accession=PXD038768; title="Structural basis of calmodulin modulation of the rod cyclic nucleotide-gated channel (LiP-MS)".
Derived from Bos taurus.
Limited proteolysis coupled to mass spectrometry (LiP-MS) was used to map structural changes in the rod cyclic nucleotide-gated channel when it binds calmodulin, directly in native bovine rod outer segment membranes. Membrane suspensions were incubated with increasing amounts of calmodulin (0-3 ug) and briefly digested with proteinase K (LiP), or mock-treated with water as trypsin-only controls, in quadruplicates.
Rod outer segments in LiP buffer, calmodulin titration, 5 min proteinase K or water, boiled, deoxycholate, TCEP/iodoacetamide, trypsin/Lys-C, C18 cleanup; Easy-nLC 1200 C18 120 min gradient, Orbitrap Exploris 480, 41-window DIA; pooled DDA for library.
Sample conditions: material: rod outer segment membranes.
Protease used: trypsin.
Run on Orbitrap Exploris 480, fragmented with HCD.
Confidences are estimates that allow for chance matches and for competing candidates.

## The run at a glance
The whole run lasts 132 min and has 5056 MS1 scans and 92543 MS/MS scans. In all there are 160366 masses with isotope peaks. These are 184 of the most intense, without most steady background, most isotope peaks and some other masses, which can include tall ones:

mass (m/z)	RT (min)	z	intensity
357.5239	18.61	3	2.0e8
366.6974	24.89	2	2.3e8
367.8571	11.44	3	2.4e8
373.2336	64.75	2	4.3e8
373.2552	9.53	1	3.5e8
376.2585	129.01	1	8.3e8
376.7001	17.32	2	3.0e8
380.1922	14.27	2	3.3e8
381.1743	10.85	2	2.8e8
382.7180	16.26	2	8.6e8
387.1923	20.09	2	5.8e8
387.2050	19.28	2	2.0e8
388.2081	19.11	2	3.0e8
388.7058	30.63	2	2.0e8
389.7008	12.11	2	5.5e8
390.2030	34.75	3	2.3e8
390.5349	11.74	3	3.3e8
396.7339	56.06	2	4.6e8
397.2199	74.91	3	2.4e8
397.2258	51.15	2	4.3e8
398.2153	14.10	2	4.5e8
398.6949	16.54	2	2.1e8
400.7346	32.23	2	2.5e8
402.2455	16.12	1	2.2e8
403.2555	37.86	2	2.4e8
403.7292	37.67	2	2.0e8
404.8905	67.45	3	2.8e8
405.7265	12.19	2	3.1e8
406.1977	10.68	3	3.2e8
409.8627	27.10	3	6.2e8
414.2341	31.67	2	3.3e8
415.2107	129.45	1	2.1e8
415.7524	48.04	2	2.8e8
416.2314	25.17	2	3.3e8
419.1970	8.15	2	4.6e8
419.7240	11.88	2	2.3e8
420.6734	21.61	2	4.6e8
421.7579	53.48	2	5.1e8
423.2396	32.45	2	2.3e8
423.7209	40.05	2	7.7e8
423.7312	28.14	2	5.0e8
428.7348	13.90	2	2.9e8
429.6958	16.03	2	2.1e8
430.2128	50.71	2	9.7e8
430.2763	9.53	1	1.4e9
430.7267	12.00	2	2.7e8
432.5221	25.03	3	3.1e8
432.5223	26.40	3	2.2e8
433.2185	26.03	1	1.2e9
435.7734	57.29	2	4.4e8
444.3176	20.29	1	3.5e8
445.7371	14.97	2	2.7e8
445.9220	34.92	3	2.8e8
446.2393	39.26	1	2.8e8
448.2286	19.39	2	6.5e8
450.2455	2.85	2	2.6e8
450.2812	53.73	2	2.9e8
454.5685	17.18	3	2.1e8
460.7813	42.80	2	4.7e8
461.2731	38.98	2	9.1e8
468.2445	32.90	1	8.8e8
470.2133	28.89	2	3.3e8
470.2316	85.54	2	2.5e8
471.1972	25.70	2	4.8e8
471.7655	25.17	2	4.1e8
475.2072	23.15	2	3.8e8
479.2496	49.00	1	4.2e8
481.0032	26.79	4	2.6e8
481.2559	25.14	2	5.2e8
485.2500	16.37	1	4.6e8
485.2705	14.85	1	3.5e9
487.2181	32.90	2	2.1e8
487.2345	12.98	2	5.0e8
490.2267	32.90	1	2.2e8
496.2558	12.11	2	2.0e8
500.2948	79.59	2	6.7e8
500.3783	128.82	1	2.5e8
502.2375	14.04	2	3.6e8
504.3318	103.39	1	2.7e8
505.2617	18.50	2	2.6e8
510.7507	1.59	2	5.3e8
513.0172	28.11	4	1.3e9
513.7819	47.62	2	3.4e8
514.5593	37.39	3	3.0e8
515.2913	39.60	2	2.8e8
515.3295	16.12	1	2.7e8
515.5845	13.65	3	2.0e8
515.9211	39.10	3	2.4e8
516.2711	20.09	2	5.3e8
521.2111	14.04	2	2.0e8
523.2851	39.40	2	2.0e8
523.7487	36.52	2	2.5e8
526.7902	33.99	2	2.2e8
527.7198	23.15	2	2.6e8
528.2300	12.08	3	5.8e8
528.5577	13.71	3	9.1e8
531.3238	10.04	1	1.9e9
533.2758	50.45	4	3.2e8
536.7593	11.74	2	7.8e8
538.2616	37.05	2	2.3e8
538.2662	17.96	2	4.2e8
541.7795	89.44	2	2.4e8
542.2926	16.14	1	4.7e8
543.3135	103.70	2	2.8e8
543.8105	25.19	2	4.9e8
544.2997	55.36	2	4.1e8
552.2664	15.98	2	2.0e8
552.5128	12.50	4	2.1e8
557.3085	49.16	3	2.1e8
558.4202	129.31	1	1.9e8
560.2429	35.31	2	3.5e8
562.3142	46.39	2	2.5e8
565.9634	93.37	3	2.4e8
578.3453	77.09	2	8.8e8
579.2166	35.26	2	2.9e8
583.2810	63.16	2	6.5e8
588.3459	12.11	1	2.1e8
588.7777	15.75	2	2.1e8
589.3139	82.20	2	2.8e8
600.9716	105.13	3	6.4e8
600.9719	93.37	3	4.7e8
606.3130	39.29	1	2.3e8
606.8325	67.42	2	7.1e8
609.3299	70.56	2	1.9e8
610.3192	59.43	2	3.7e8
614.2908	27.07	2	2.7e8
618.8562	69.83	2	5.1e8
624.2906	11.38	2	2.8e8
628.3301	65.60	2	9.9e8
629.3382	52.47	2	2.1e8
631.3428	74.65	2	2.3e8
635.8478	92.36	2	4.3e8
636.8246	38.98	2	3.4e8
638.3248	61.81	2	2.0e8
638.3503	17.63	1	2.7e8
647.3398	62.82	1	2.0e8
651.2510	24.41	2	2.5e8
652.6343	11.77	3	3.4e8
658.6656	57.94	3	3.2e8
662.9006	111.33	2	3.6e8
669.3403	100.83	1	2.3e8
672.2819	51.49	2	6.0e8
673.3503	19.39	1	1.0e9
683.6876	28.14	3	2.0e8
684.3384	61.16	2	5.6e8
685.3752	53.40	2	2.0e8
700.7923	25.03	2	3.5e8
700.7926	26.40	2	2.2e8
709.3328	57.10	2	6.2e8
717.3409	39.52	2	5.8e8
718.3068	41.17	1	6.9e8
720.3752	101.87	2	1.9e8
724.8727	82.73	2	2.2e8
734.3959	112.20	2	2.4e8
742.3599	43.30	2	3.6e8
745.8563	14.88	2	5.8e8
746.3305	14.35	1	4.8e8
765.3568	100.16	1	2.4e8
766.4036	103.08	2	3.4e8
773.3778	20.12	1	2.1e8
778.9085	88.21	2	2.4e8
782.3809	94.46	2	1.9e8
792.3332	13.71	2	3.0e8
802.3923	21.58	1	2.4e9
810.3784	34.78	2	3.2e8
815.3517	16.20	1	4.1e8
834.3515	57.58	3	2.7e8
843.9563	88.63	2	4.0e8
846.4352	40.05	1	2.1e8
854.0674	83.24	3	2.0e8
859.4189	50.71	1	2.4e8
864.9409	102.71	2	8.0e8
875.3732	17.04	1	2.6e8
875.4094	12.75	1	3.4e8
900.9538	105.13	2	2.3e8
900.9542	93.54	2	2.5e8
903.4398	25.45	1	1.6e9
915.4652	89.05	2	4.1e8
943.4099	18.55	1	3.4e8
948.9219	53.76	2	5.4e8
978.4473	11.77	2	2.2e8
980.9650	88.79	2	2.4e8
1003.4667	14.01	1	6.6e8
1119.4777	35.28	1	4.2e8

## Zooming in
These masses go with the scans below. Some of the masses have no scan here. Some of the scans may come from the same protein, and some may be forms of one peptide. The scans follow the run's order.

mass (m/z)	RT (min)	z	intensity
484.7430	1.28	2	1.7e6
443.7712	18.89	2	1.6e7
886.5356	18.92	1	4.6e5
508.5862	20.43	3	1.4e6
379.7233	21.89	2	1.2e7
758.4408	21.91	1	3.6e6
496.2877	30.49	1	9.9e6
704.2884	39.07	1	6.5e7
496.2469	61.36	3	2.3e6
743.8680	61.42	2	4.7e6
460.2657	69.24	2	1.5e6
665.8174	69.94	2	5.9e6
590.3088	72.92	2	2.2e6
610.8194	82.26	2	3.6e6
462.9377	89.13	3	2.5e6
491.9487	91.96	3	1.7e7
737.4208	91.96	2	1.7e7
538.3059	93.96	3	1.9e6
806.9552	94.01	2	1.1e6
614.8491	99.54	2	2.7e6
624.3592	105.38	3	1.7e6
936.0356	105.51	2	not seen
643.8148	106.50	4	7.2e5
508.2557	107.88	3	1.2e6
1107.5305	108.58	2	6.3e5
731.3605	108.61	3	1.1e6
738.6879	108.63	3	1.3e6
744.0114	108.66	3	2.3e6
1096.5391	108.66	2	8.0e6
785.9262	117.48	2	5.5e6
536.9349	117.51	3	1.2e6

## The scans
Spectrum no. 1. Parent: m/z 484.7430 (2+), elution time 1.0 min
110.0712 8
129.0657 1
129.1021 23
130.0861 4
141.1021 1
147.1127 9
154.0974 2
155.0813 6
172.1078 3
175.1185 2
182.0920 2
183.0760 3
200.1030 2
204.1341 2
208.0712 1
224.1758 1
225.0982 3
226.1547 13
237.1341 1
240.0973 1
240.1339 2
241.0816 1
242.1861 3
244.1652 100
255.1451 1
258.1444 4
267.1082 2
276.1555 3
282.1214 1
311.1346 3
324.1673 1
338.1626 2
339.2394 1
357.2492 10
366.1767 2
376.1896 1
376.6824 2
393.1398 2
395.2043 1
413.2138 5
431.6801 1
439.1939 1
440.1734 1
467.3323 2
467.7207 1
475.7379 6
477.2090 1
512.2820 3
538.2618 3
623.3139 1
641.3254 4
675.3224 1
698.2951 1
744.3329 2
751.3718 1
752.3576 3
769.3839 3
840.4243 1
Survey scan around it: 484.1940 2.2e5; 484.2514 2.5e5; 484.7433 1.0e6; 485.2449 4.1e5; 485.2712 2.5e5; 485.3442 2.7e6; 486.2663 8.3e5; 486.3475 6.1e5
Match: QAQEVHEK, probability 99%
From: Triosephosphate isomerase (TPI1, Q5E956)
Assignments:
129.1021,y1-H2O
147.1127,y1
110.0712,Imm-H
475.7379,precursor-H2O^2
413.2138,y3
258.1444,y2-H2O
641.3254,y5
130.0861,y1-NH3
311.1346,b3-NH3
512.2820,y4
538.2618,b5-H2O
276.1555,y2
752.3576,y6-NH3
183.0760,b2-NH3
172.1078,a2
769.3839,y6
182.0920,b2-H2O
200.1030,b2
376.6824,y6-NH3^2
366.1767,int(EVH)
338.1626,b6-H2O^2
376.1896,y6-H2O^2
840.4243,y7
440.1734,b4-NH3
751.3718,y6-H2O
439.1939,b4-H2O
675.3224,b6-H2O
623.3139,y5-H2O
395.2043,y3-H2O

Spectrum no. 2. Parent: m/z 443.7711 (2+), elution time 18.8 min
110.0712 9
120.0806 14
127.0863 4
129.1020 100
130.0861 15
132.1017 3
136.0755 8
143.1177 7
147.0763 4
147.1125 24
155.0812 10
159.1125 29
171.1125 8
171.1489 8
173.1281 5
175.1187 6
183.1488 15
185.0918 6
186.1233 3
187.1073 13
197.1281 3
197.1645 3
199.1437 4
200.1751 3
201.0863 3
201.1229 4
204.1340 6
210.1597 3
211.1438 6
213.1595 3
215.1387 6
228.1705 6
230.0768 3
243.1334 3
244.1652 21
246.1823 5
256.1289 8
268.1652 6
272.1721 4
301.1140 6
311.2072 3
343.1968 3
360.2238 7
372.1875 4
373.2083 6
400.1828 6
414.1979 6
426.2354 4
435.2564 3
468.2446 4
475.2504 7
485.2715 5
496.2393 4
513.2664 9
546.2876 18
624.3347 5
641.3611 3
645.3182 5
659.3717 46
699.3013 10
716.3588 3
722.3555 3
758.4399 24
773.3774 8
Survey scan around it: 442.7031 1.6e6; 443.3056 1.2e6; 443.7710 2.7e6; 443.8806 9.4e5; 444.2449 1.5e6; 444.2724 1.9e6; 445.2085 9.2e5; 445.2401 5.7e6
Match: KVIADNVK, probability 99%
From: Triosephosphate isomerase (TPI1, Q5E956)
Assignments:
129.1020,y1-H2O
659.3717,y6
758.4399,y7
147.1125,y1
546.2876,y5
130.0861,y1-NH3
360.2238,y3
475.2504,y4
414.1979,int(IADN)
400.1828,int(ADNV)
211.1438,b2-NH3
301.1140,int(ADN)
228.1705,b2
624.3347,b6-NH3
246.1823,y2
200.1751,a2
435.2564,precursor-NH3^2
641.3611,b6
343.1968,y3-NH3
210.1597,b2-H2O

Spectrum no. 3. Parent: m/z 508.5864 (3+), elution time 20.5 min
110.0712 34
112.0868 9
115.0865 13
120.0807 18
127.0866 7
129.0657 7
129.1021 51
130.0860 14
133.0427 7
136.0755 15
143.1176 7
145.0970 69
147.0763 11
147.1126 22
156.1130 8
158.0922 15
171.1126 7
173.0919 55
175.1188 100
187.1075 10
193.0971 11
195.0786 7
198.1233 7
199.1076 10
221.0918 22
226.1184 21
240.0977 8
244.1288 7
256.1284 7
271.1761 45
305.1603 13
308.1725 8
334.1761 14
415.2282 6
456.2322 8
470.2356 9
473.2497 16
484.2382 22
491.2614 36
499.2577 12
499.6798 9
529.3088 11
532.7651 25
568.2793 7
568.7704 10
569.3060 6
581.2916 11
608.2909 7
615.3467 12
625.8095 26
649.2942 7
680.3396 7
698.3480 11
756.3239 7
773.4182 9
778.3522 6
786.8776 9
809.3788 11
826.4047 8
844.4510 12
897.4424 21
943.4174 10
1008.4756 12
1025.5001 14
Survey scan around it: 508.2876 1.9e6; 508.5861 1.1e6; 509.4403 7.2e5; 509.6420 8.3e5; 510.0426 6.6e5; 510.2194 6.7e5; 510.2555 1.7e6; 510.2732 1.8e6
Match: TATPQQAQEVH[Carbamidomethyl]EK, probability 70%; else TATPQQAQEVHE[Carbamidomethyl]K, probability 5%; else none of these, probability 25%
The fragments leave the site open.
From: Triosephosphate isomerase (TPI1, Q5E956), if the peptide is right
Assignments under the best match:
145.0970,a2
173.0919,b2
129.1021,y1-H2O
110.0712,Imm-H
625.8095,y10^2
147.1126,y1
897.4424,y7
1025.5001,y8
130.0860,y1-NH3
1008.4756,y8-NH3
698.3480,b7
809.3788,b8-NH3
568.7704,y9-NH3^2
470.2356,y3
826.4047,b8
568.2793,y9-H2O^2
256.1284,b3-H2O
680.3396,b7-H2O
569.3060,y4

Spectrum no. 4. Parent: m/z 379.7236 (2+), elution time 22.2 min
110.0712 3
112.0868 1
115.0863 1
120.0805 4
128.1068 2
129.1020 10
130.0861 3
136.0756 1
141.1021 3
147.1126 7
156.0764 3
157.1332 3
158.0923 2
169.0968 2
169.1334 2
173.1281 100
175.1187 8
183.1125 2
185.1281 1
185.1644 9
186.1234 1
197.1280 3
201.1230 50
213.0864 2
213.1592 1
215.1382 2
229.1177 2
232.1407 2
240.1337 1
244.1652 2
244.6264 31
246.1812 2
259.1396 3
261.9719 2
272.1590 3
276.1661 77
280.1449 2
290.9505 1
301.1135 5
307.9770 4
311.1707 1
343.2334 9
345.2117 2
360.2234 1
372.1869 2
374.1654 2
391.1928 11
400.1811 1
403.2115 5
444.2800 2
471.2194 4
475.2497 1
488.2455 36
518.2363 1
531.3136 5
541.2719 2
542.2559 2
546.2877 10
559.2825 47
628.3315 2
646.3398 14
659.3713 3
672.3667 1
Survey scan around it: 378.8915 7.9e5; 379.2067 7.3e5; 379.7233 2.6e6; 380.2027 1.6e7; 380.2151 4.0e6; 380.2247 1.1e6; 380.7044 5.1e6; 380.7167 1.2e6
Against scan 2, the neutral mass is about 128.10 Da lighter. Recurring here: that scan's y1, y2, y3, y4, y5 and y6.
Match: VIADNVK, probability 90%
From: Triosephosphate isomerase (TPI1, Q5E956)
Assignments:
129.1020,y1-H2O
546.2877,y5
185.1644,a2
147.1126,y1
130.0861,y1-NH3
659.3713,y6
246.1812,y2
360.2234,y3
475.2497,y4
213.1592,b2

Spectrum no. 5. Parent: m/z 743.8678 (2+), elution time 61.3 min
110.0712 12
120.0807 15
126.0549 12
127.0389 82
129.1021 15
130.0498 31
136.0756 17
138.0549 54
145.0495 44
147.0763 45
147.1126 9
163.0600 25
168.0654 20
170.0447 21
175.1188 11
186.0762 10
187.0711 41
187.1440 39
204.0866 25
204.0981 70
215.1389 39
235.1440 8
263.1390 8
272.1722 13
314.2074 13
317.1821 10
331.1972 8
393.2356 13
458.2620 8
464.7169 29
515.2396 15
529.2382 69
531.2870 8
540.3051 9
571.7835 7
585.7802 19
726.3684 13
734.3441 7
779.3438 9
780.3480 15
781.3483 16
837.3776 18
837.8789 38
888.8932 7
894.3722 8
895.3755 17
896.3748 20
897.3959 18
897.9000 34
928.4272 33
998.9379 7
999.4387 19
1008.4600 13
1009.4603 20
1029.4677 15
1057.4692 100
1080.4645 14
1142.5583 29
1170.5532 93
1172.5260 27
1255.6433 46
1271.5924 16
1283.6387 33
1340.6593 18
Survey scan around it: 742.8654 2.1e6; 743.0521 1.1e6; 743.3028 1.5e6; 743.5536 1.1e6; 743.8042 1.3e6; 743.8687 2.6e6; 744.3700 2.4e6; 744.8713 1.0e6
Match: RHVFGESDELIGQ, probability 99%
From: Triosephosphate isomerase (TPI1, Q5E956)
Assignments:
1057.4692,b9
1170.5532,b10
204.0981,y2
529.2382,b9^2
1255.6433,a11
147.0763,y1
187.0711,y2-NH3
928.4272,b8
1283.6387,b11
130.0498,y1-NH3
464.7169,b8^2
1142.5583,a10
585.7802,b10^2
1340.6593,b12
1029.4677,a9
120.0807,Imm-F
726.3684,b6
393.2356,b3
110.0712,Imm-H
317.1821,y3
540.3051,b4

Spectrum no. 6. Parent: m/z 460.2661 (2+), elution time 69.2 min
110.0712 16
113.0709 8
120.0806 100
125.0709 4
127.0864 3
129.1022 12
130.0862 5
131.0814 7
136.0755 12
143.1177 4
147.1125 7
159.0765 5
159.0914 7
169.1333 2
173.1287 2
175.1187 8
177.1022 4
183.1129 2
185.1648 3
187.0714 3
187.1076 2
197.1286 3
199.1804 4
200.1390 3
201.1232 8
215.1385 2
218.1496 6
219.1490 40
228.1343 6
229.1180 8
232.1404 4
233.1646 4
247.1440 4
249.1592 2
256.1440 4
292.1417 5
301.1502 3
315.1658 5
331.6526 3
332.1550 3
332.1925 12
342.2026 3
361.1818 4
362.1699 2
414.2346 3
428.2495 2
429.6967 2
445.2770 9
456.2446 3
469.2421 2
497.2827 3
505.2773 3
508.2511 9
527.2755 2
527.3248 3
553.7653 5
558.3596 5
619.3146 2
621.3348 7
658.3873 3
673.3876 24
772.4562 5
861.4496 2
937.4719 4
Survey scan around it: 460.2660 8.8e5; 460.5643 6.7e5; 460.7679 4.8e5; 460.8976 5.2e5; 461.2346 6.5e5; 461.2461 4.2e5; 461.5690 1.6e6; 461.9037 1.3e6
Match: FVDIINAK, probability 99%
From: Triosephosphate isomerase (TPI1, Q5E956)
Assignments:
120.0806,Imm-F
219.1490,a2
673.3876,y6
332.1925,y3
129.1022,y1-H2O
445.2770,y4
201.1232,y2-NH3
229.1180,int(DI)
147.1125,y1
218.1496,y2
228.1343,int(IN)
772.4562,y7
315.1658,y3-NH3
130.0862,y1-NH3
558.3596,y5
247.1440,b2
200.1390,y2-H2O
342.2026,int(DII)
456.2446,int(DIIN)
362.1699,b3
428.2495,y4-NH3

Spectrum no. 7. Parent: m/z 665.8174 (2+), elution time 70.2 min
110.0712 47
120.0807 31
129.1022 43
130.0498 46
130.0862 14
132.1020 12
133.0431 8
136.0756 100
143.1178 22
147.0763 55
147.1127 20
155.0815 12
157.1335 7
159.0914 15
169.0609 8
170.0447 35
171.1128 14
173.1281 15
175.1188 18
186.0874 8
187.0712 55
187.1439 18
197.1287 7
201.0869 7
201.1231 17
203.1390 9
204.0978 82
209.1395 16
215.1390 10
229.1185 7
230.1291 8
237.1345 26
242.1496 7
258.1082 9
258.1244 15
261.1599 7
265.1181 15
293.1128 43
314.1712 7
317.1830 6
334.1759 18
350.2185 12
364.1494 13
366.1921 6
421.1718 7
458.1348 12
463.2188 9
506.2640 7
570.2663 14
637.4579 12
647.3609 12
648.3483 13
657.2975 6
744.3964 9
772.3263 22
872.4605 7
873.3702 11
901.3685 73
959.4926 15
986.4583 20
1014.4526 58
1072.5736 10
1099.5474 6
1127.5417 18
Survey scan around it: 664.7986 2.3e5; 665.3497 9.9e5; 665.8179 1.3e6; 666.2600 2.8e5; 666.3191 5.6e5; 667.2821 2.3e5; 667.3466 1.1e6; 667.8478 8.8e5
Against scan 5, this peptide measures about 156.10 Da lighter. The peaks in common include that scan's y1, y2 and y3. Moved by the same mass: that scan's b3 to 237.1345 (b2 here), b6 to 570.2663 (b5 here), b8 to 772.3263 (b7 here), b9 to 901.3685 (b8 here), b10 to 1014.4526 (b9 here).
Match: HVFGESDELIGQ, probability 99%
From: Triosephosphate isomerase (TPI1, Q5E956)
Assignments:
204.0978,y2
901.3685,b8
1014.4526,b9
187.0712,y2-NH3
147.0763,y1
110.0712,Imm-H
130.0498,y1-NH3
120.0807,Imm-F
237.1345,b2
143.1178,int(IG-CO)
772.3263,b7
986.4583,a9
1127.5417,b10
209.1395,a2
570.2663,b5
171.1128,int(IG)
873.3702,a8
186.0874,y2-H2O
421.1718,int(FGES)
1099.5474,a10
317.1830,y3
366.1921,b3-H2O
657.2975,b6

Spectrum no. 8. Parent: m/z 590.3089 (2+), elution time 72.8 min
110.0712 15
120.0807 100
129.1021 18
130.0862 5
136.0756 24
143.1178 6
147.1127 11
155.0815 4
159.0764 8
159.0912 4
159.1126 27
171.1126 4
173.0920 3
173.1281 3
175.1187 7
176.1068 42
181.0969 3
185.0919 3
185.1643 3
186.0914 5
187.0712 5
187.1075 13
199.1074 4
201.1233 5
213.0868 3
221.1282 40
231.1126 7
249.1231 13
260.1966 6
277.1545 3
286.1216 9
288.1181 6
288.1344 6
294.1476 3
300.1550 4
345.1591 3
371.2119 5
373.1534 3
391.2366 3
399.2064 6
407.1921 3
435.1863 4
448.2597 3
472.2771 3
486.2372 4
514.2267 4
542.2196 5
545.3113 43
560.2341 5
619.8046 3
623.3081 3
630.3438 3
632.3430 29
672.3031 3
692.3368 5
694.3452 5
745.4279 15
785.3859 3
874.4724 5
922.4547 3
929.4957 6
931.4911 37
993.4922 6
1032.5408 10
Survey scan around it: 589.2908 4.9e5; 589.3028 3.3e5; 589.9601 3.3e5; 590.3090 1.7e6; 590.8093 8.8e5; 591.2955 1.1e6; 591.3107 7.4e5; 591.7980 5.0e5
Match: FTGEISPGMIK, probability 99%
From: Triosephosphate isomerase (TPI1, Q5E956)
Assignments:
120.0807,Imm-F
545.3113,y5
221.1282,a2
931.4911,y9
632.3430,y6
129.1021,y1-H2O
745.4279,y7
249.1231,b2
147.1127,y1
1032.5408,y10
286.1216,int(PGM)
159.0764,int(TG)
231.1126,b2-H2O
288.1344,b3-H2O
288.1181,int(TGE)
260.1966,y2
399.2064,int(PGMI)
187.0712,int(GE)
130.0862,y1-NH3
201.1233,int(IS)
874.4724,y8
155.0815,int(PG)
300.1550,int(GEI)
435.1863,b4
173.1281,int(IS-CO)
407.1921,a4
391.2366,y3
448.2597,y4
373.1534,int(SPGM)
185.0919,int(SP)

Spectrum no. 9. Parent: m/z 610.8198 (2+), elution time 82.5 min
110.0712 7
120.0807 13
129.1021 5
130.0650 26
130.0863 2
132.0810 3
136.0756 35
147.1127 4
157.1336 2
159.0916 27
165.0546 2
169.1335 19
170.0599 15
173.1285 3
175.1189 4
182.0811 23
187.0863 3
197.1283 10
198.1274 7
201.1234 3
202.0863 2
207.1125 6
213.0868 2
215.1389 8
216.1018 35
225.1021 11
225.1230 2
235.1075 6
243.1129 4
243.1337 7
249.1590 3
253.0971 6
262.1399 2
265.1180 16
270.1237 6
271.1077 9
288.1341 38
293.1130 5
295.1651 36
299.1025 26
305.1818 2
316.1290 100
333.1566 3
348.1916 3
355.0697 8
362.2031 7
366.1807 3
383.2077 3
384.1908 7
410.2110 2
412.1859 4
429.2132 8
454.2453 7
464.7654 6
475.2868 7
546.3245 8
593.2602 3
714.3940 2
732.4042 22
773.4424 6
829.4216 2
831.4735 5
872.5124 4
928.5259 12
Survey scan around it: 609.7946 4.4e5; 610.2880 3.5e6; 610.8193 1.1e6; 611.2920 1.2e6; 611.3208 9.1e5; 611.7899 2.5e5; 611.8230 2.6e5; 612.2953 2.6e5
Match: YEPVWAIGTGK, probability 99%
From: Triosephosphate isomerase (TPI1, Q5E956)
Assignments:
136.0756,Imm-Y
159.0916,Imm-W
732.4042,y7
265.1180,a2
928.5259,y9
546.3245,y6
362.2031,y4
475.2868,y5
454.2453,int(PVWA)
464.7654,y9^2
129.1021,y1-H2O
831.4735,y8
293.1130,b2
147.1127,y1
383.2077,int(PVW)
714.3940,y7-H2O
130.0863,y1-NH3
305.1818,y3

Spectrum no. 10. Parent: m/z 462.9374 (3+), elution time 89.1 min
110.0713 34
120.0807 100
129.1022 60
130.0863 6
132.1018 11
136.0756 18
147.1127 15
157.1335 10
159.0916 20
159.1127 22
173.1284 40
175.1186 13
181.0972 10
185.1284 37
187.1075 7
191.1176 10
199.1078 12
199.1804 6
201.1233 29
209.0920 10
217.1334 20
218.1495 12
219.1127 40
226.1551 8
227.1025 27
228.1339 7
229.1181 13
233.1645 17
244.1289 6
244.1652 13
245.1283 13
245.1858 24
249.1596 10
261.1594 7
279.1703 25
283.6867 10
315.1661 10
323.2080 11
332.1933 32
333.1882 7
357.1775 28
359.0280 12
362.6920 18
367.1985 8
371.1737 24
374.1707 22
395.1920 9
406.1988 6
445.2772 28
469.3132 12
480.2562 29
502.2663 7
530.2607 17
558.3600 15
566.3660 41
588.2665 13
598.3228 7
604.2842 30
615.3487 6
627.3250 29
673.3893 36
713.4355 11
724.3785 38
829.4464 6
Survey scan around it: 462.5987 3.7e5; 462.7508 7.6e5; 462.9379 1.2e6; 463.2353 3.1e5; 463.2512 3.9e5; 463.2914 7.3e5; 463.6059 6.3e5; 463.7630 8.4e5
Against scan 6, this peptide measures about 467.27 Da heavier. Recurring here: that scan's y1, y2, y3, y4, y5 and y6. Shifted by that mass: scan 6's b3 to 829.4464 (b7 here).
Match: LKPEFVDIINAK, probability 99%
From: Triosephosphate isomerase (TPI1, Q5E956)
Assignments:
120.0807,Imm-F
129.1022,y1-H2O
673.3893,y6
332.1933,y3
201.1233,y2-NH3
445.2772,y4
374.1707,int(PEF)
558.3600,y5
147.1127,y1
588.2665,int(PEFVD)
218.1495,y2
315.1661,y3-NH3
502.2663,int(KPEF)
598.3228,b5-NH3
829.4464,b7
615.3487,b5
130.0863,y1-NH3

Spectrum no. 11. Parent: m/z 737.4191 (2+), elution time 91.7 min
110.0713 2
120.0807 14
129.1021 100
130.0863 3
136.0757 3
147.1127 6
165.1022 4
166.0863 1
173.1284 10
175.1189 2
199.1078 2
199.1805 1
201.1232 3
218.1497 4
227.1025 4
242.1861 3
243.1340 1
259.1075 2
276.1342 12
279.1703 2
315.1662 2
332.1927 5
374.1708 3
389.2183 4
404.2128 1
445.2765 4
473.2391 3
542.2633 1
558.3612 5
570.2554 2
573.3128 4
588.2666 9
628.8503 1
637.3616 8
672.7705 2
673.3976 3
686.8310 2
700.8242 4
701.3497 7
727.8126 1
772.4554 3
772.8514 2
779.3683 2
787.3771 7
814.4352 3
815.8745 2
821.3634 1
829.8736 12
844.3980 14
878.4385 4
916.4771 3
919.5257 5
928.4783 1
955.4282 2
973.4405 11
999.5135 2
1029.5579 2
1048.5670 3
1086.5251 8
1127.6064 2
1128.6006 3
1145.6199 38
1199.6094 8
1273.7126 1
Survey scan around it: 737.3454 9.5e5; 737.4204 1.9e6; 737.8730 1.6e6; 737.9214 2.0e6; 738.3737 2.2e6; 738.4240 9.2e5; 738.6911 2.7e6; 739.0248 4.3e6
Compared with scan 10, the neutral mass is about 87.03 Da heavier. Shared peaks include that scan's y1, y2, y3, y4 and y5. Moved by the same mass: that scan's b7 to 916.4771 (b8 here).
Match: SLKPEFVDIINAK, probability 99%
From: Triosephosphate isomerase (TPI1, Q5E956)
Assignments:
129.1021,y1-H2O
1145.6199,y10
120.0807,Imm-F
173.1284,a2
588.2666,int(PEFVD)
637.3616,y11^2
701.3497,int(PEFVDI)
147.1127,y1
919.5257,y8
332.1927,y3
558.3612,y5
218.1497,y2
445.2765,y4
573.3128,y10^2
374.1708,int(PEF)
1048.5670,y9
201.1232,b2
1128.6006,y10-NH3
130.0863,y1-NH3
916.4771,b8
473.2391,int(PEFV)
772.4554,y7
1029.5579,b9
315.1662,y3-NH3
1127.6064,y10-H2O
1273.7126,y11
628.8503,b11^2

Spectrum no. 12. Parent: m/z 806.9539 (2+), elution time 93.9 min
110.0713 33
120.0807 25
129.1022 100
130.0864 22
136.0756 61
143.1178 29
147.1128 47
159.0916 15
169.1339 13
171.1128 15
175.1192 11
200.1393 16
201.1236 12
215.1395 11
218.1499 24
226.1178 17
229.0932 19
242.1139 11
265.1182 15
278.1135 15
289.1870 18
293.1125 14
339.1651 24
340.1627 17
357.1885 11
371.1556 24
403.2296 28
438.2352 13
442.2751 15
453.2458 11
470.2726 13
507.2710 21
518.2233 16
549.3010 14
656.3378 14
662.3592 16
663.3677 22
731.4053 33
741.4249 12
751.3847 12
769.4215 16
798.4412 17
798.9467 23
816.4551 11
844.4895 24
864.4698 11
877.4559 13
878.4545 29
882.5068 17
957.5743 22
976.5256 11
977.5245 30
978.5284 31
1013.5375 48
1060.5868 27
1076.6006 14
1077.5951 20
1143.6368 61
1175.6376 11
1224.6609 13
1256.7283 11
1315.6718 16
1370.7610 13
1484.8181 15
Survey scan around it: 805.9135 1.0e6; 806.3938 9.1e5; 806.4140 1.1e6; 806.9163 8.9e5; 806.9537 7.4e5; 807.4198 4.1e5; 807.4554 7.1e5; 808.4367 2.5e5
Match: KNNLGELINTLNAAK, probability 99%
From: Triosephosphate isomerase (TPI1, Q5E956)
Assignments:
129.1022,y1-H2O
1143.6368,y11
147.1128,y1
731.4053,y7
978.5284,b9-H2O
403.2296,y4
844.4895,y8
218.1499,y2
798.9467,precursor-NH3^2 13C
957.5743,y9
130.0864,y1-NH3
289.1870,y3
340.1627,b3-NH3
226.1178,b2-NH3
798.4412,precursor-NH3^2
882.5068,b8
769.4215,b7
200.1393,y2-H2O
442.2751,a4
1484.8181,y14
656.3378,b6
549.3010,b10^2
1370.7610,y13
470.2726,b4
201.1236,y2-NH3
741.4249,a7
357.1885,b3
1256.7283,y12
453.2458,b4-NH3

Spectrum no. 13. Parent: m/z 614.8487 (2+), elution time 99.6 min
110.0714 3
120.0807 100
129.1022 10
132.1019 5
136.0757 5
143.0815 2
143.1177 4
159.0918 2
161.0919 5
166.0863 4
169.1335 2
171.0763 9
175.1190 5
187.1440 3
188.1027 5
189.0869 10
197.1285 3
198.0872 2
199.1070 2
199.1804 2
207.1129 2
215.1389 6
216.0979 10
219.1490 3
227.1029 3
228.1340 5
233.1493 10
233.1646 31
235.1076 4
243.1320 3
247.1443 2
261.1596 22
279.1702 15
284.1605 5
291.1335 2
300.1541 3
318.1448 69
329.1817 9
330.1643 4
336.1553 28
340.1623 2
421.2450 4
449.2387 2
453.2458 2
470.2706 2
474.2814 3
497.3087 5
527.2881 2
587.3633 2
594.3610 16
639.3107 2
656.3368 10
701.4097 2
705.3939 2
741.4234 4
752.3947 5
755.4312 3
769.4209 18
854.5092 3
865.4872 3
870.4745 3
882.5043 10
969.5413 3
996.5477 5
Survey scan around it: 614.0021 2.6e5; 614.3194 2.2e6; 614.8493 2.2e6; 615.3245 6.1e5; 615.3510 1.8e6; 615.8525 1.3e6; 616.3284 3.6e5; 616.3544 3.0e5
Relative to scan 12, this peptide measures about 384.21 Da lighter. The peaks in common include scan 12's b4, b6, b7 and b8.
Match: KNNLGELINTL, probability 99%
From: Triosephosphate isomerase (TPI1, Q5E956)
Assignments:
769.4209,b7
233.1493,y2
656.3368,b6
882.5043,b8
329.1817,y3-H2O
215.1389,y2-H2O
996.5477,b9
132.1019,y1
752.3947,b7-NH3
330.1643,y3-NH3
741.4234,a7
854.5092,a8
470.2706,b4
639.3107,b6-NH3
527.2881,b5
340.1623,b3-NH3
453.2458,b4-NH3

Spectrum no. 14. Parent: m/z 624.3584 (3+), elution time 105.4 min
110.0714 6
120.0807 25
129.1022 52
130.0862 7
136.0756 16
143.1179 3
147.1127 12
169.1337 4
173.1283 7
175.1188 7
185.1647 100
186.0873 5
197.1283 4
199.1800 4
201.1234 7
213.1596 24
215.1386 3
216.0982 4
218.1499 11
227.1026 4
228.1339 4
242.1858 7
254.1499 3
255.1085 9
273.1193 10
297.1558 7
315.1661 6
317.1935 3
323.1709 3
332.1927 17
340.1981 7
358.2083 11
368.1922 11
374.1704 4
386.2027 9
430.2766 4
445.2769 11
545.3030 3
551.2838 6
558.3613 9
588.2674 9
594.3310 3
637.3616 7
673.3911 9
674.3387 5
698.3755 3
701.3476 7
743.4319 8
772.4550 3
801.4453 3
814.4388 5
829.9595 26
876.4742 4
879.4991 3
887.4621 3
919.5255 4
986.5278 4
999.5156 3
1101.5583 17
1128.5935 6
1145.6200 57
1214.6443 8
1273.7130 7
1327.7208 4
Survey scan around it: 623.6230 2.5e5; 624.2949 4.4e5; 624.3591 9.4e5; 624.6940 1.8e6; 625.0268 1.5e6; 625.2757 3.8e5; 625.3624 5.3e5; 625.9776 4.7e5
Against scan 11, this peptide measures about 397.23 Da heavier. Shared peaks include that scan's y3, y4, y5, y7, y8, y10, y11 and y11^2.
Match: LVGGASLKPEFVDIINAK, probability 99%
From: Triosephosphate isomerase (TPI1, Q5E956)
Assignments:
185.1647,a2
1145.6200,y10
129.1022,y1-H2O
829.9595,y16^2
120.0807,Imm-F
213.1596,b2
332.1927,y3
147.1127,y1
218.1499,y2
445.2769,y4
273.1193,int(GGAS)
588.2674,int(PEFVD)
558.3613,y5
673.3911,y6
701.3476,int(PEFVDI)
1273.7130,y11
242.1858,a3
130.0862,y1-NH3
201.1234,y2-NH3
637.3616,y11^2
315.1661,y3-NH3
1128.5935,y10-NH3
186.0873,int(NA)
228.1339,int(IN)
227.1026,int(PE)
374.1704,int(PEF)
216.0982,int(GAS)
919.5255,y8
879.4991,y17^2
772.4550,y7
801.4453,y15^2

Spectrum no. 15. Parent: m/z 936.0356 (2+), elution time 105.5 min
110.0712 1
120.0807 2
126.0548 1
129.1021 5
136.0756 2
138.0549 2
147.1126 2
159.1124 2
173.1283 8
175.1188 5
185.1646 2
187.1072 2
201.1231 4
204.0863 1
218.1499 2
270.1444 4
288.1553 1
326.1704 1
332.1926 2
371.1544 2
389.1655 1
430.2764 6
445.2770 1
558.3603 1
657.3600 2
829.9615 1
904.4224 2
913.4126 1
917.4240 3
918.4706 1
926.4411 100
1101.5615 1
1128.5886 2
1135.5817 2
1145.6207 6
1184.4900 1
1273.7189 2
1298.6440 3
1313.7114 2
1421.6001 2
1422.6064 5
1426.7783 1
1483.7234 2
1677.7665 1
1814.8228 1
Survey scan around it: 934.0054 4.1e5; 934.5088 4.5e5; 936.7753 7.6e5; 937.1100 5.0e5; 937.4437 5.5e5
The same neutral mass as scan 14, at another charge and at about the same time. Shared peaks include that scan's y1, y2, y3, y4, y5, y10, y11 and y16^2.
Match: LVGGASLKPEFVDIINAK, probability 90%
From: Triosephosphate isomerase (TPI1, Q5E956)
Assignments:
1145.6207,y10
129.1021,y1-H2O
201.1231,y2-NH3
1128.5886,y10-NH3
332.1926,y3
147.1126,y1
1313.7114,b13
1273.7189,y11
657.3600,b13^2
185.1646,a2
120.0807,Imm-F
218.1499,y2
558.3603,y5
445.2770,y4
829.9615,y16^2

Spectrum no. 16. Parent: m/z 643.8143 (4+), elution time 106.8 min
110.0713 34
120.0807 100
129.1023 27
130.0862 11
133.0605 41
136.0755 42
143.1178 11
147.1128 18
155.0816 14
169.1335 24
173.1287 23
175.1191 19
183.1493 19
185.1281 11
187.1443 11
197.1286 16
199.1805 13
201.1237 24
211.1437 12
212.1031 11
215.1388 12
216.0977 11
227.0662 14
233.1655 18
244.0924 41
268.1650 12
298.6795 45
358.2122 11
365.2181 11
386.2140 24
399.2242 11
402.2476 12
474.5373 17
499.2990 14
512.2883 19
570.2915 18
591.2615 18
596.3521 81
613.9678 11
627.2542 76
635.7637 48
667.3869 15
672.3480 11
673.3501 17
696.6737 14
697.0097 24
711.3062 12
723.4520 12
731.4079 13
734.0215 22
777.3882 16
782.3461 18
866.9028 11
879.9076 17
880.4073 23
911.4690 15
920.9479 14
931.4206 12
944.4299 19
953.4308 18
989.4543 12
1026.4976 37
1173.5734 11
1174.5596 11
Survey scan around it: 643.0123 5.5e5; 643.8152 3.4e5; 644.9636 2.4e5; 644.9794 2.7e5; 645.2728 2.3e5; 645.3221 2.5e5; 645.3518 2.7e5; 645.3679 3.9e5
Match: DQLQTFSEEHPVLLTEAPLNPR and a calcium ion in place of two protons (+37.947 Da), position not fixed by the fragments, probability 40%; else none of these, probability 60%
From: Beta-centractin (ACTR1A, A0AAA9TK37), if the peptide is right
Assignments:
120.0807,Imm-F
596.3521,y5
298.6795,y5^2
244.0924,b2
110.0713,Imm-H
386.2140,y3
697.0097,y18^3 13C
880.4073,b15-H2O^2 13C
175.1191,y1
944.4299,b16-H2O^2
953.4308,b16^2
879.9076,b15-H2O^2
667.3869,y6
227.0662,b2-NH3
499.2990,y4
696.6737,y18^3
216.0977,a2
613.9678,y16^3

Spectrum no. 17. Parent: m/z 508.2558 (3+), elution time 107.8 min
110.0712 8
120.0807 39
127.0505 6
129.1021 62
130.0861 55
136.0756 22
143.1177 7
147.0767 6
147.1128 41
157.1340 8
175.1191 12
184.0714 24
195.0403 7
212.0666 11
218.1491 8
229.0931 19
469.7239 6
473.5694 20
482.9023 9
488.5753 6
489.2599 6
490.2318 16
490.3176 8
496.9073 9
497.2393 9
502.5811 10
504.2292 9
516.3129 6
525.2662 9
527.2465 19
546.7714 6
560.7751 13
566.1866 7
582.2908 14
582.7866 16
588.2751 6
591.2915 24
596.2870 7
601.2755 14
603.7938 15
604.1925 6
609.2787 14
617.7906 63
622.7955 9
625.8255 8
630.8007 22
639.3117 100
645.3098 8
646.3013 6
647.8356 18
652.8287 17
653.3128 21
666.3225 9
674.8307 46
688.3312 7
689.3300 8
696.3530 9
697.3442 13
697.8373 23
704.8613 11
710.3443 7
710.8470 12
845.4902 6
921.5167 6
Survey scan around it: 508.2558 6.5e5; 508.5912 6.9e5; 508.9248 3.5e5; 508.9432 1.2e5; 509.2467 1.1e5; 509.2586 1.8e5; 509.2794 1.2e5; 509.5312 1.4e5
Against scan 12, the neutral mass is about 90.15 Da lighter. The peaks in common include scan 12's y1 and y2. Moved by the same mass: scan 12's b6 to 566.1866 (b5 here).
Match: NNLGELINTLNAAK + a calcium ion in place of two protons (+37.947 Da) (site open), probability 90%
From: Triosephosphate isomerase (TPI1, Q5E956)
Assignments:
129.1021,y1-H2O
130.0861,y1-NH3
147.1128,y1
591.2915,y11^2
229.0931,b2
647.8356,y12^2
582.7866,y11-NH3^2
582.2908,y11-H2O^2
212.0666,b2-NH3
704.8613,y13^2
502.5811,precursor-NH3^3
218.1491,y2
566.1866,b5
516.3129,y5

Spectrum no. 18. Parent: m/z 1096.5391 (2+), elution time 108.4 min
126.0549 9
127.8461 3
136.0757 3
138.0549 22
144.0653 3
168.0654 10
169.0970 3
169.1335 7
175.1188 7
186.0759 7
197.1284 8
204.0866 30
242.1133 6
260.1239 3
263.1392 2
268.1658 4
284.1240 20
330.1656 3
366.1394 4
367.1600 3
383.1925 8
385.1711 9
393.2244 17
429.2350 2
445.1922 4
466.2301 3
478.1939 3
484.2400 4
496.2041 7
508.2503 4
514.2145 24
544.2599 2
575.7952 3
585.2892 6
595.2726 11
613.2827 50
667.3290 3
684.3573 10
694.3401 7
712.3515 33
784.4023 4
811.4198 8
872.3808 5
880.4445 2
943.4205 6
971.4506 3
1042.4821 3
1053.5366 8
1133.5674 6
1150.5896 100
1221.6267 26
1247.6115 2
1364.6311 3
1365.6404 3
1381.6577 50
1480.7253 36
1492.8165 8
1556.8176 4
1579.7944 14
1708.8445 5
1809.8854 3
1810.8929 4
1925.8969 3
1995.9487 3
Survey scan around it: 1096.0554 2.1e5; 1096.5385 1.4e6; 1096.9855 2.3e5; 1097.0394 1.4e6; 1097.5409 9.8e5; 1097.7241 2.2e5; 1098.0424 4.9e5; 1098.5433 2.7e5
Match: VPADTEVVC[Carbamidomethyl]APPTAYIDFAR, probability 99%
From: Triosephosphate isomerase (TPI1, Q5E956)
Assignments:
1150.5896,y10
613.2827,b6
1381.6577,y12
1480.7253,y13
712.3515,b7
1221.6267,y11
514.2145,int(PADTE)
284.1240,int(PAD)
393.2244,y3
1579.7944,y14
595.2726,b6-H2O
684.3573,a7
385.1711,int(PADT)
383.1925,b4
197.1284,b2
1053.5366,y9
811.4198,b8
694.3401,b7-H2O
169.1335,a2
175.1188,y1
585.2892,a6
1133.5674,y10-NH3
1708.8445,y15
1810.8929,y16 13C
484.2400,b5
445.1922,int(DTEV)
508.2503,y4
784.4023,y6
268.1658,b3
575.7952,y10^2
169.0970,int(PA)
971.4506,b9
1042.4821,b10
1809.8854,y16
1365.6404,y12-NH3 13C
1364.6311,y12-NH3
1995.9487,y18
466.2301,b5-H2O
330.1656,int(TEV)
136.0757,Imm-Y
429.2350,int(TEVV)

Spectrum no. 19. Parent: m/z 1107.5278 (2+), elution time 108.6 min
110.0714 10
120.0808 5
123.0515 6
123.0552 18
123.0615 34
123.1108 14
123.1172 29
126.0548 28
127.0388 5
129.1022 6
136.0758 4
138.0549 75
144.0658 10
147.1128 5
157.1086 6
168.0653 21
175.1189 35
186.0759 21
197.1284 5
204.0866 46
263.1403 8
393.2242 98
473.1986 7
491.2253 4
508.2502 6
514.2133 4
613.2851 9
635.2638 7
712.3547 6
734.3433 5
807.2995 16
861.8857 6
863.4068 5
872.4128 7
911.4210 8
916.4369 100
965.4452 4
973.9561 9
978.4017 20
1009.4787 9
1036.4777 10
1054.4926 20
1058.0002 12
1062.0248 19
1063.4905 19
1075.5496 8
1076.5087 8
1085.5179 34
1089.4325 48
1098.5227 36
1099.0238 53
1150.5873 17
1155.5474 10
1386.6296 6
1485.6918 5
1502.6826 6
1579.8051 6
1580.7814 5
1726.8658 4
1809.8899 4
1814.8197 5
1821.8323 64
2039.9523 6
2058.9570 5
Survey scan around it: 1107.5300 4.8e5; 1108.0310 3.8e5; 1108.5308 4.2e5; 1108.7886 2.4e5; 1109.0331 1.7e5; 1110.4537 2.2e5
Compared with scan 18, this peptide measures about 21.98 Da heavier. The peaks in common include scan 18's b2, y1, y3, y4, y10, y14 and y16. Shifted by that mass: that scan's b6 to 635.2638, b7 to 734.3433.
Match: VPADTEVVC[Carbamidomethyl]APPTAYIDFAR + a sodium ion in place of a proton (+21.982 Da) (site open), probability 90%
From: Triosephosphate isomerase (TPI1, Q5E956)
Assignments:
393.2242,y3
1821.8323,b17
1099.0238,precursor-NH3^2
1098.5227,precursor-H2O^2
175.1189,y1
1150.5873,y10
1058.0002,y19^2
973.9561,y17^2
1009.4787,y18^2
635.2638,b6
2039.9523,b19
508.2502,y4
1579.8051,y14
157.1086,y1-H2O
734.3433,b7
120.0808,Imm-F
197.1284,b2
136.0758,Imm-Y
1809.8899,y16
965.4452,y17-NH3^2
491.2253,y4-NH3

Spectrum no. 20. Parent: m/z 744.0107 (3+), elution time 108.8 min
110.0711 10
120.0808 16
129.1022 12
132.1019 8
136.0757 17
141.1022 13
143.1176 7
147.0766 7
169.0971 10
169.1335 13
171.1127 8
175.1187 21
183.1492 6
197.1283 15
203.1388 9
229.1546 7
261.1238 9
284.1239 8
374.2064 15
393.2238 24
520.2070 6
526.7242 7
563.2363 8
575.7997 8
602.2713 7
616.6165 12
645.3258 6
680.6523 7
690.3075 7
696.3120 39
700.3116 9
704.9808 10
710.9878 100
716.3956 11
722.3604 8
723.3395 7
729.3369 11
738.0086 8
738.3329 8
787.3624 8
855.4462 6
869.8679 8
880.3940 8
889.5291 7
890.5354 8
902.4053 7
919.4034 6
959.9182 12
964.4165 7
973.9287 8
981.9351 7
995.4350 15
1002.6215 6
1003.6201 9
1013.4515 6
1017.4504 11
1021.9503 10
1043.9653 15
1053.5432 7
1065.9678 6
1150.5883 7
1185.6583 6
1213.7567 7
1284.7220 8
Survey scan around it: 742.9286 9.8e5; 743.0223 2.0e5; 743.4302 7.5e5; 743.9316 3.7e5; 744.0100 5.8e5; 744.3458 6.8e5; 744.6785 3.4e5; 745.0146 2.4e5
Match: VPADTEVVC[Carbamidomethyl]APPTAYIDFAR plus a calcium ion in place of two protons (+37.947 Da), site not determined, probability 40%; else none of these, probability 60%
From: Triosephosphate isomerase (TPI1, Q5E956), if the peptide is right
Assignments:
710.9878,y19^3
393.2238,y3
175.1187,y1
136.0757,Imm-Y
120.0808,Imm-F
197.1283,b2
169.1335,a2
1017.4504,y18^2
738.3329,precursor-NH3^3
284.1239,int(PAD)
575.7997,y10^2
738.0086,precursor-H2O^3
1150.5883,y10
1053.5432,y9
981.9351,y17^2
1065.9678,y19^2
855.4462,y7

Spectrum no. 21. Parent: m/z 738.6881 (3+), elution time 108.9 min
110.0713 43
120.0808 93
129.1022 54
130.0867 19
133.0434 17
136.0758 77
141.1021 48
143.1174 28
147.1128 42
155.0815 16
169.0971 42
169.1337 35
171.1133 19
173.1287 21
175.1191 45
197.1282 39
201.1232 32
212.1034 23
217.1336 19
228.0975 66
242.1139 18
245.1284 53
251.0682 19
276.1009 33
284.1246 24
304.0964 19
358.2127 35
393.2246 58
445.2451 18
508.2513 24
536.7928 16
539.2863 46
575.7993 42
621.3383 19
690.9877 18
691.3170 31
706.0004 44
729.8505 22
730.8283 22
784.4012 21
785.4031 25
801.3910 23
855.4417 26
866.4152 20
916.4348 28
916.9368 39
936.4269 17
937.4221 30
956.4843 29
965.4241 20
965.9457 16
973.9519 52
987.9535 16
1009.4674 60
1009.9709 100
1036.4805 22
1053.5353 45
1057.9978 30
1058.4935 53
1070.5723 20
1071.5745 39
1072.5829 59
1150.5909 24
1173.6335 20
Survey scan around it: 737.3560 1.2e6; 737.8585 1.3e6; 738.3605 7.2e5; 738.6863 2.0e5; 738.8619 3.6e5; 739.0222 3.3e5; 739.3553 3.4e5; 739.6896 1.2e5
Same neutral mass as scan 19, in a different charge state and at about the same time. A modification may sit on another residue here, which would move the fragments between the two sites. Recurring here: that scan's b2, y1, y3, y4, y10, y17^2, y18^2 and y19^2.
Match: VPADTEVVC[Carbamidomethyl]APPTAYIDFAR, carrying a sodium ion in place of a proton (+21.982 Da) at an undetermined site, probability 90%
From: Triosephosphate isomerase (TPI1, Q5E956)
Assignments:
1009.9709,y18^2 13C
120.0808,Imm-F
136.0758,Imm-Y
1009.4674,y18^2
393.2246,y3
1058.4935,y19^2 13C
973.9519,y17^2
175.1191,y1
1053.5353,y9
575.7993,y10^2
197.1282,b2
916.9368,y16^2 13C
169.1337,a2
1057.9978,y19^2
956.4843,y8
916.4348,y16^2
855.4417,y7
508.2513,y4
284.1246,int(PAD)
1150.5909,y10
784.4012,y6
621.3383,y5
133.0434,Imm-C(cam)

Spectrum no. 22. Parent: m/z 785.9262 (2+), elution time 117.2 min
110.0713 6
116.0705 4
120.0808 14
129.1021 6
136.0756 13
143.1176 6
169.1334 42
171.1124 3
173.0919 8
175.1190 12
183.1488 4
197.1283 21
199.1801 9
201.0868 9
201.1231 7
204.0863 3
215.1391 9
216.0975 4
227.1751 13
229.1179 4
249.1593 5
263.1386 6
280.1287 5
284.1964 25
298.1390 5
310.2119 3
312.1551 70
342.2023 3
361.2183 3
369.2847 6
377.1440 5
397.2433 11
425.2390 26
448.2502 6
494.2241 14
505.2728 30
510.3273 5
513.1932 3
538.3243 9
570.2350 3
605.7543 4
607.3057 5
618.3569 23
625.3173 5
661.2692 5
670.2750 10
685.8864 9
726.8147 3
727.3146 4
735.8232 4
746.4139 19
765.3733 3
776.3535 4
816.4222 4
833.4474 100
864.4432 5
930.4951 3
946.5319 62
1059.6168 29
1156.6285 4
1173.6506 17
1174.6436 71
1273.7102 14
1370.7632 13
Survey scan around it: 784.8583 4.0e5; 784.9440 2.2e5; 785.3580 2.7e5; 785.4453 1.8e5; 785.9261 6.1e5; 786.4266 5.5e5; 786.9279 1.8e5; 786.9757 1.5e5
Match: EAPVDLLSQIGSSVR, probability 99%
From: Transmembrane protein 109 (TMEM109, Q29RH9)
Assignments:
833.4474,y8
1174.6436,y11
312.1551,int(PVD)
946.5319,y9
169.1334,int(PV-CO)
505.2728,y5
1059.6168,y10
425.2390,int(PVDL)
618.3569,y6
197.1283,int(PV)
746.4139,y7
494.2241,b5-H2O
1273.7102,y12
1370.7632,y13
175.1190,y1
685.8864,y13^2
201.0868,b2
538.3243,int(PVDLL)
173.0919,a2
201.1231,int(LS)
448.2502,y4
143.1176,int(IG-CO)
625.3173,b6
607.3057,b6-H2O
280.1287,b3-H2O
298.1390,b3
216.0975,int(SQ)
229.1179,int(DL)
1156.6285,y11-H2O
816.4222,y8-NH3
342.2023,int(DLL)
361.2183,y3
171.1124,int(IG)
Probably co-isolated: ILGIPVIVTEQYPK [z=2] - b2 227.1751, b3 284.1964, y6 765.3733, y7 864.4432, y10 1173.6506

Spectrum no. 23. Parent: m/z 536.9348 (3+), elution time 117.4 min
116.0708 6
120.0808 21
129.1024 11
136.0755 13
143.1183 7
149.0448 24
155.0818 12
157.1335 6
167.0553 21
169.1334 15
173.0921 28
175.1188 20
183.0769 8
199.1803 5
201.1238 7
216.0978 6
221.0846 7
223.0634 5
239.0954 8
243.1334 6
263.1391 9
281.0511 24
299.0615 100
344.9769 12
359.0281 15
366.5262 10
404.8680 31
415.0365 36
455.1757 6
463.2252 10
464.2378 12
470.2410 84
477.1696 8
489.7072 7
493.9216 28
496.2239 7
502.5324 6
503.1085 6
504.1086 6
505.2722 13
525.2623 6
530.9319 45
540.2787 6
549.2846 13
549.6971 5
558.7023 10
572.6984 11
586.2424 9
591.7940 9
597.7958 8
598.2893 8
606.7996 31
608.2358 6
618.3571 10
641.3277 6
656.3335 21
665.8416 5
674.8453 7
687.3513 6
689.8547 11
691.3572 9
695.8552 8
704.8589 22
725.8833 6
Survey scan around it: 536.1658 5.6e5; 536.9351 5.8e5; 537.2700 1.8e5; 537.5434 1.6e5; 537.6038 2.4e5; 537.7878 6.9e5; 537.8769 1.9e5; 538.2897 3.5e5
Match: EAPVDLLSQIGSSVR plus a calcium ion in place of two protons (+37.947 Da), site not determined, probability 40%; else none of these, probability 60%
From: Transmembrane protein 109 (TMEM109, Q29RH9), if the peptide is right
Assignments:
470.2410,y13^3
530.9319,precursor-H2O^3
606.7996,y11^2
173.0921,a2
493.9216,y14^3
704.8589,y13^2
656.3335,y12^2
175.1188,y1
505.2722,y5
618.3571,y6
183.0769,b2-H2O
695.8552,y13-H2O^2
597.7958,y11-H2O^2
598.2893,y11-NH3^2

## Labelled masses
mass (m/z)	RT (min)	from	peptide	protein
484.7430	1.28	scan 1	QAQEVHEK	TPI1
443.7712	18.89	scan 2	KVIADNVK	TPI1
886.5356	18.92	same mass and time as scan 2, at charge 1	KVIADNVK	TPI1
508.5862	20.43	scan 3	TATPQQAQEVH[Carbamidomethyl]EK (uncertain)	TPI1, if the peptide is right
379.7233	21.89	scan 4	VIADNVK	TPI1
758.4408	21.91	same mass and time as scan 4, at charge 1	VIADNVK	TPI1
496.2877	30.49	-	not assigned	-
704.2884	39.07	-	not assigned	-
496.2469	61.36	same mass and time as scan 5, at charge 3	RHVFGESDELIGQ	TPI1
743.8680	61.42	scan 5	RHVFGESDELIGQ	TPI1
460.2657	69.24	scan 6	FVDIINAK	TPI1
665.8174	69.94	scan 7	HVFGESDELIGQ	TPI1
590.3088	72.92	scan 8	FTGEISPGMIK	TPI1
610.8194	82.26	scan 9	YEPVWAIGTGK	TPI1
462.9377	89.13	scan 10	LKPEFVDIINAK	TPI1
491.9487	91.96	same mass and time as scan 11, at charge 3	SLKPEFVDIINAK	TPI1
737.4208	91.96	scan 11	SLKPEFVDIINAK	TPI1
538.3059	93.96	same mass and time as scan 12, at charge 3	KNNLGELINTLNAAK	TPI1
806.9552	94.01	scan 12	KNNLGELINTLNAAK	TPI1
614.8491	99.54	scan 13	KNNLGELINTL	TPI1
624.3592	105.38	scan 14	LVGGASLKPEFVDIINAK	TPI1
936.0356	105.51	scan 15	LVGGASLKPEFVDIINAK	TPI1
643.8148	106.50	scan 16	DQLQTFSEEHPVLLTEAPLNPR with a calcium ion in place of two protons (+37.947 Da); the site is not settled (only a guess)	ACTR1A, if the peptide is right
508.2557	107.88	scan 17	NNLGELINTLNAAK plus a calcium ion in place of two protons (+37.947 Da), site not determined	TPI1
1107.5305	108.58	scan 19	VPADTEVVC[Carbamidomethyl]APPTAYIDFAR with a sodium ion in place of a proton (+21.982 Da) (unlocalised)	TPI1
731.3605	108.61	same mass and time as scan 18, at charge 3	VPADTEVVC[Carbamidomethyl]APPTAYIDFAR	TPI1
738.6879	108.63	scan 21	VPADTEVVC[Carbamidomethyl]APPTAYIDFAR, carrying a sodium ion in place of a proton (+21.982 Da) at an undetermined site	TPI1
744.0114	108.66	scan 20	VPADTEVVC[Carbamidomethyl]APPTAYIDFAR, carrying a calcium ion in place of two protons (+37.947 Da) at an undetermined site (only a guess)	TPI1, if the peptide is right
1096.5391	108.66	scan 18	VPADTEVVC[Carbamidomethyl]APPTAYIDFAR	TPI1
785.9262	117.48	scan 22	EAPVDLLSQIGSSVR	TMEM109
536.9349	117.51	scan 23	EAPVDLLSQIGSSVR with a calcium ion in place of two protons (+37.947 Da) (unlocalised) (only a guess)	TMEM109, if the peptide is right

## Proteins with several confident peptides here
- Scans 1, 2, 4, 5, 6, 7, 8, 9, 10, 11, 12, 13, 14, 15, 17, 18, 19 and 21: 15 peptides of Triosephosphate isomerase (TPI1, Q5E956). These scans cover residues 19-53, 75-85, 100-112, 149-156, 165-175, 181-188 and 231-248 of its 249 residues. Scans 3 and 20 may belong here too.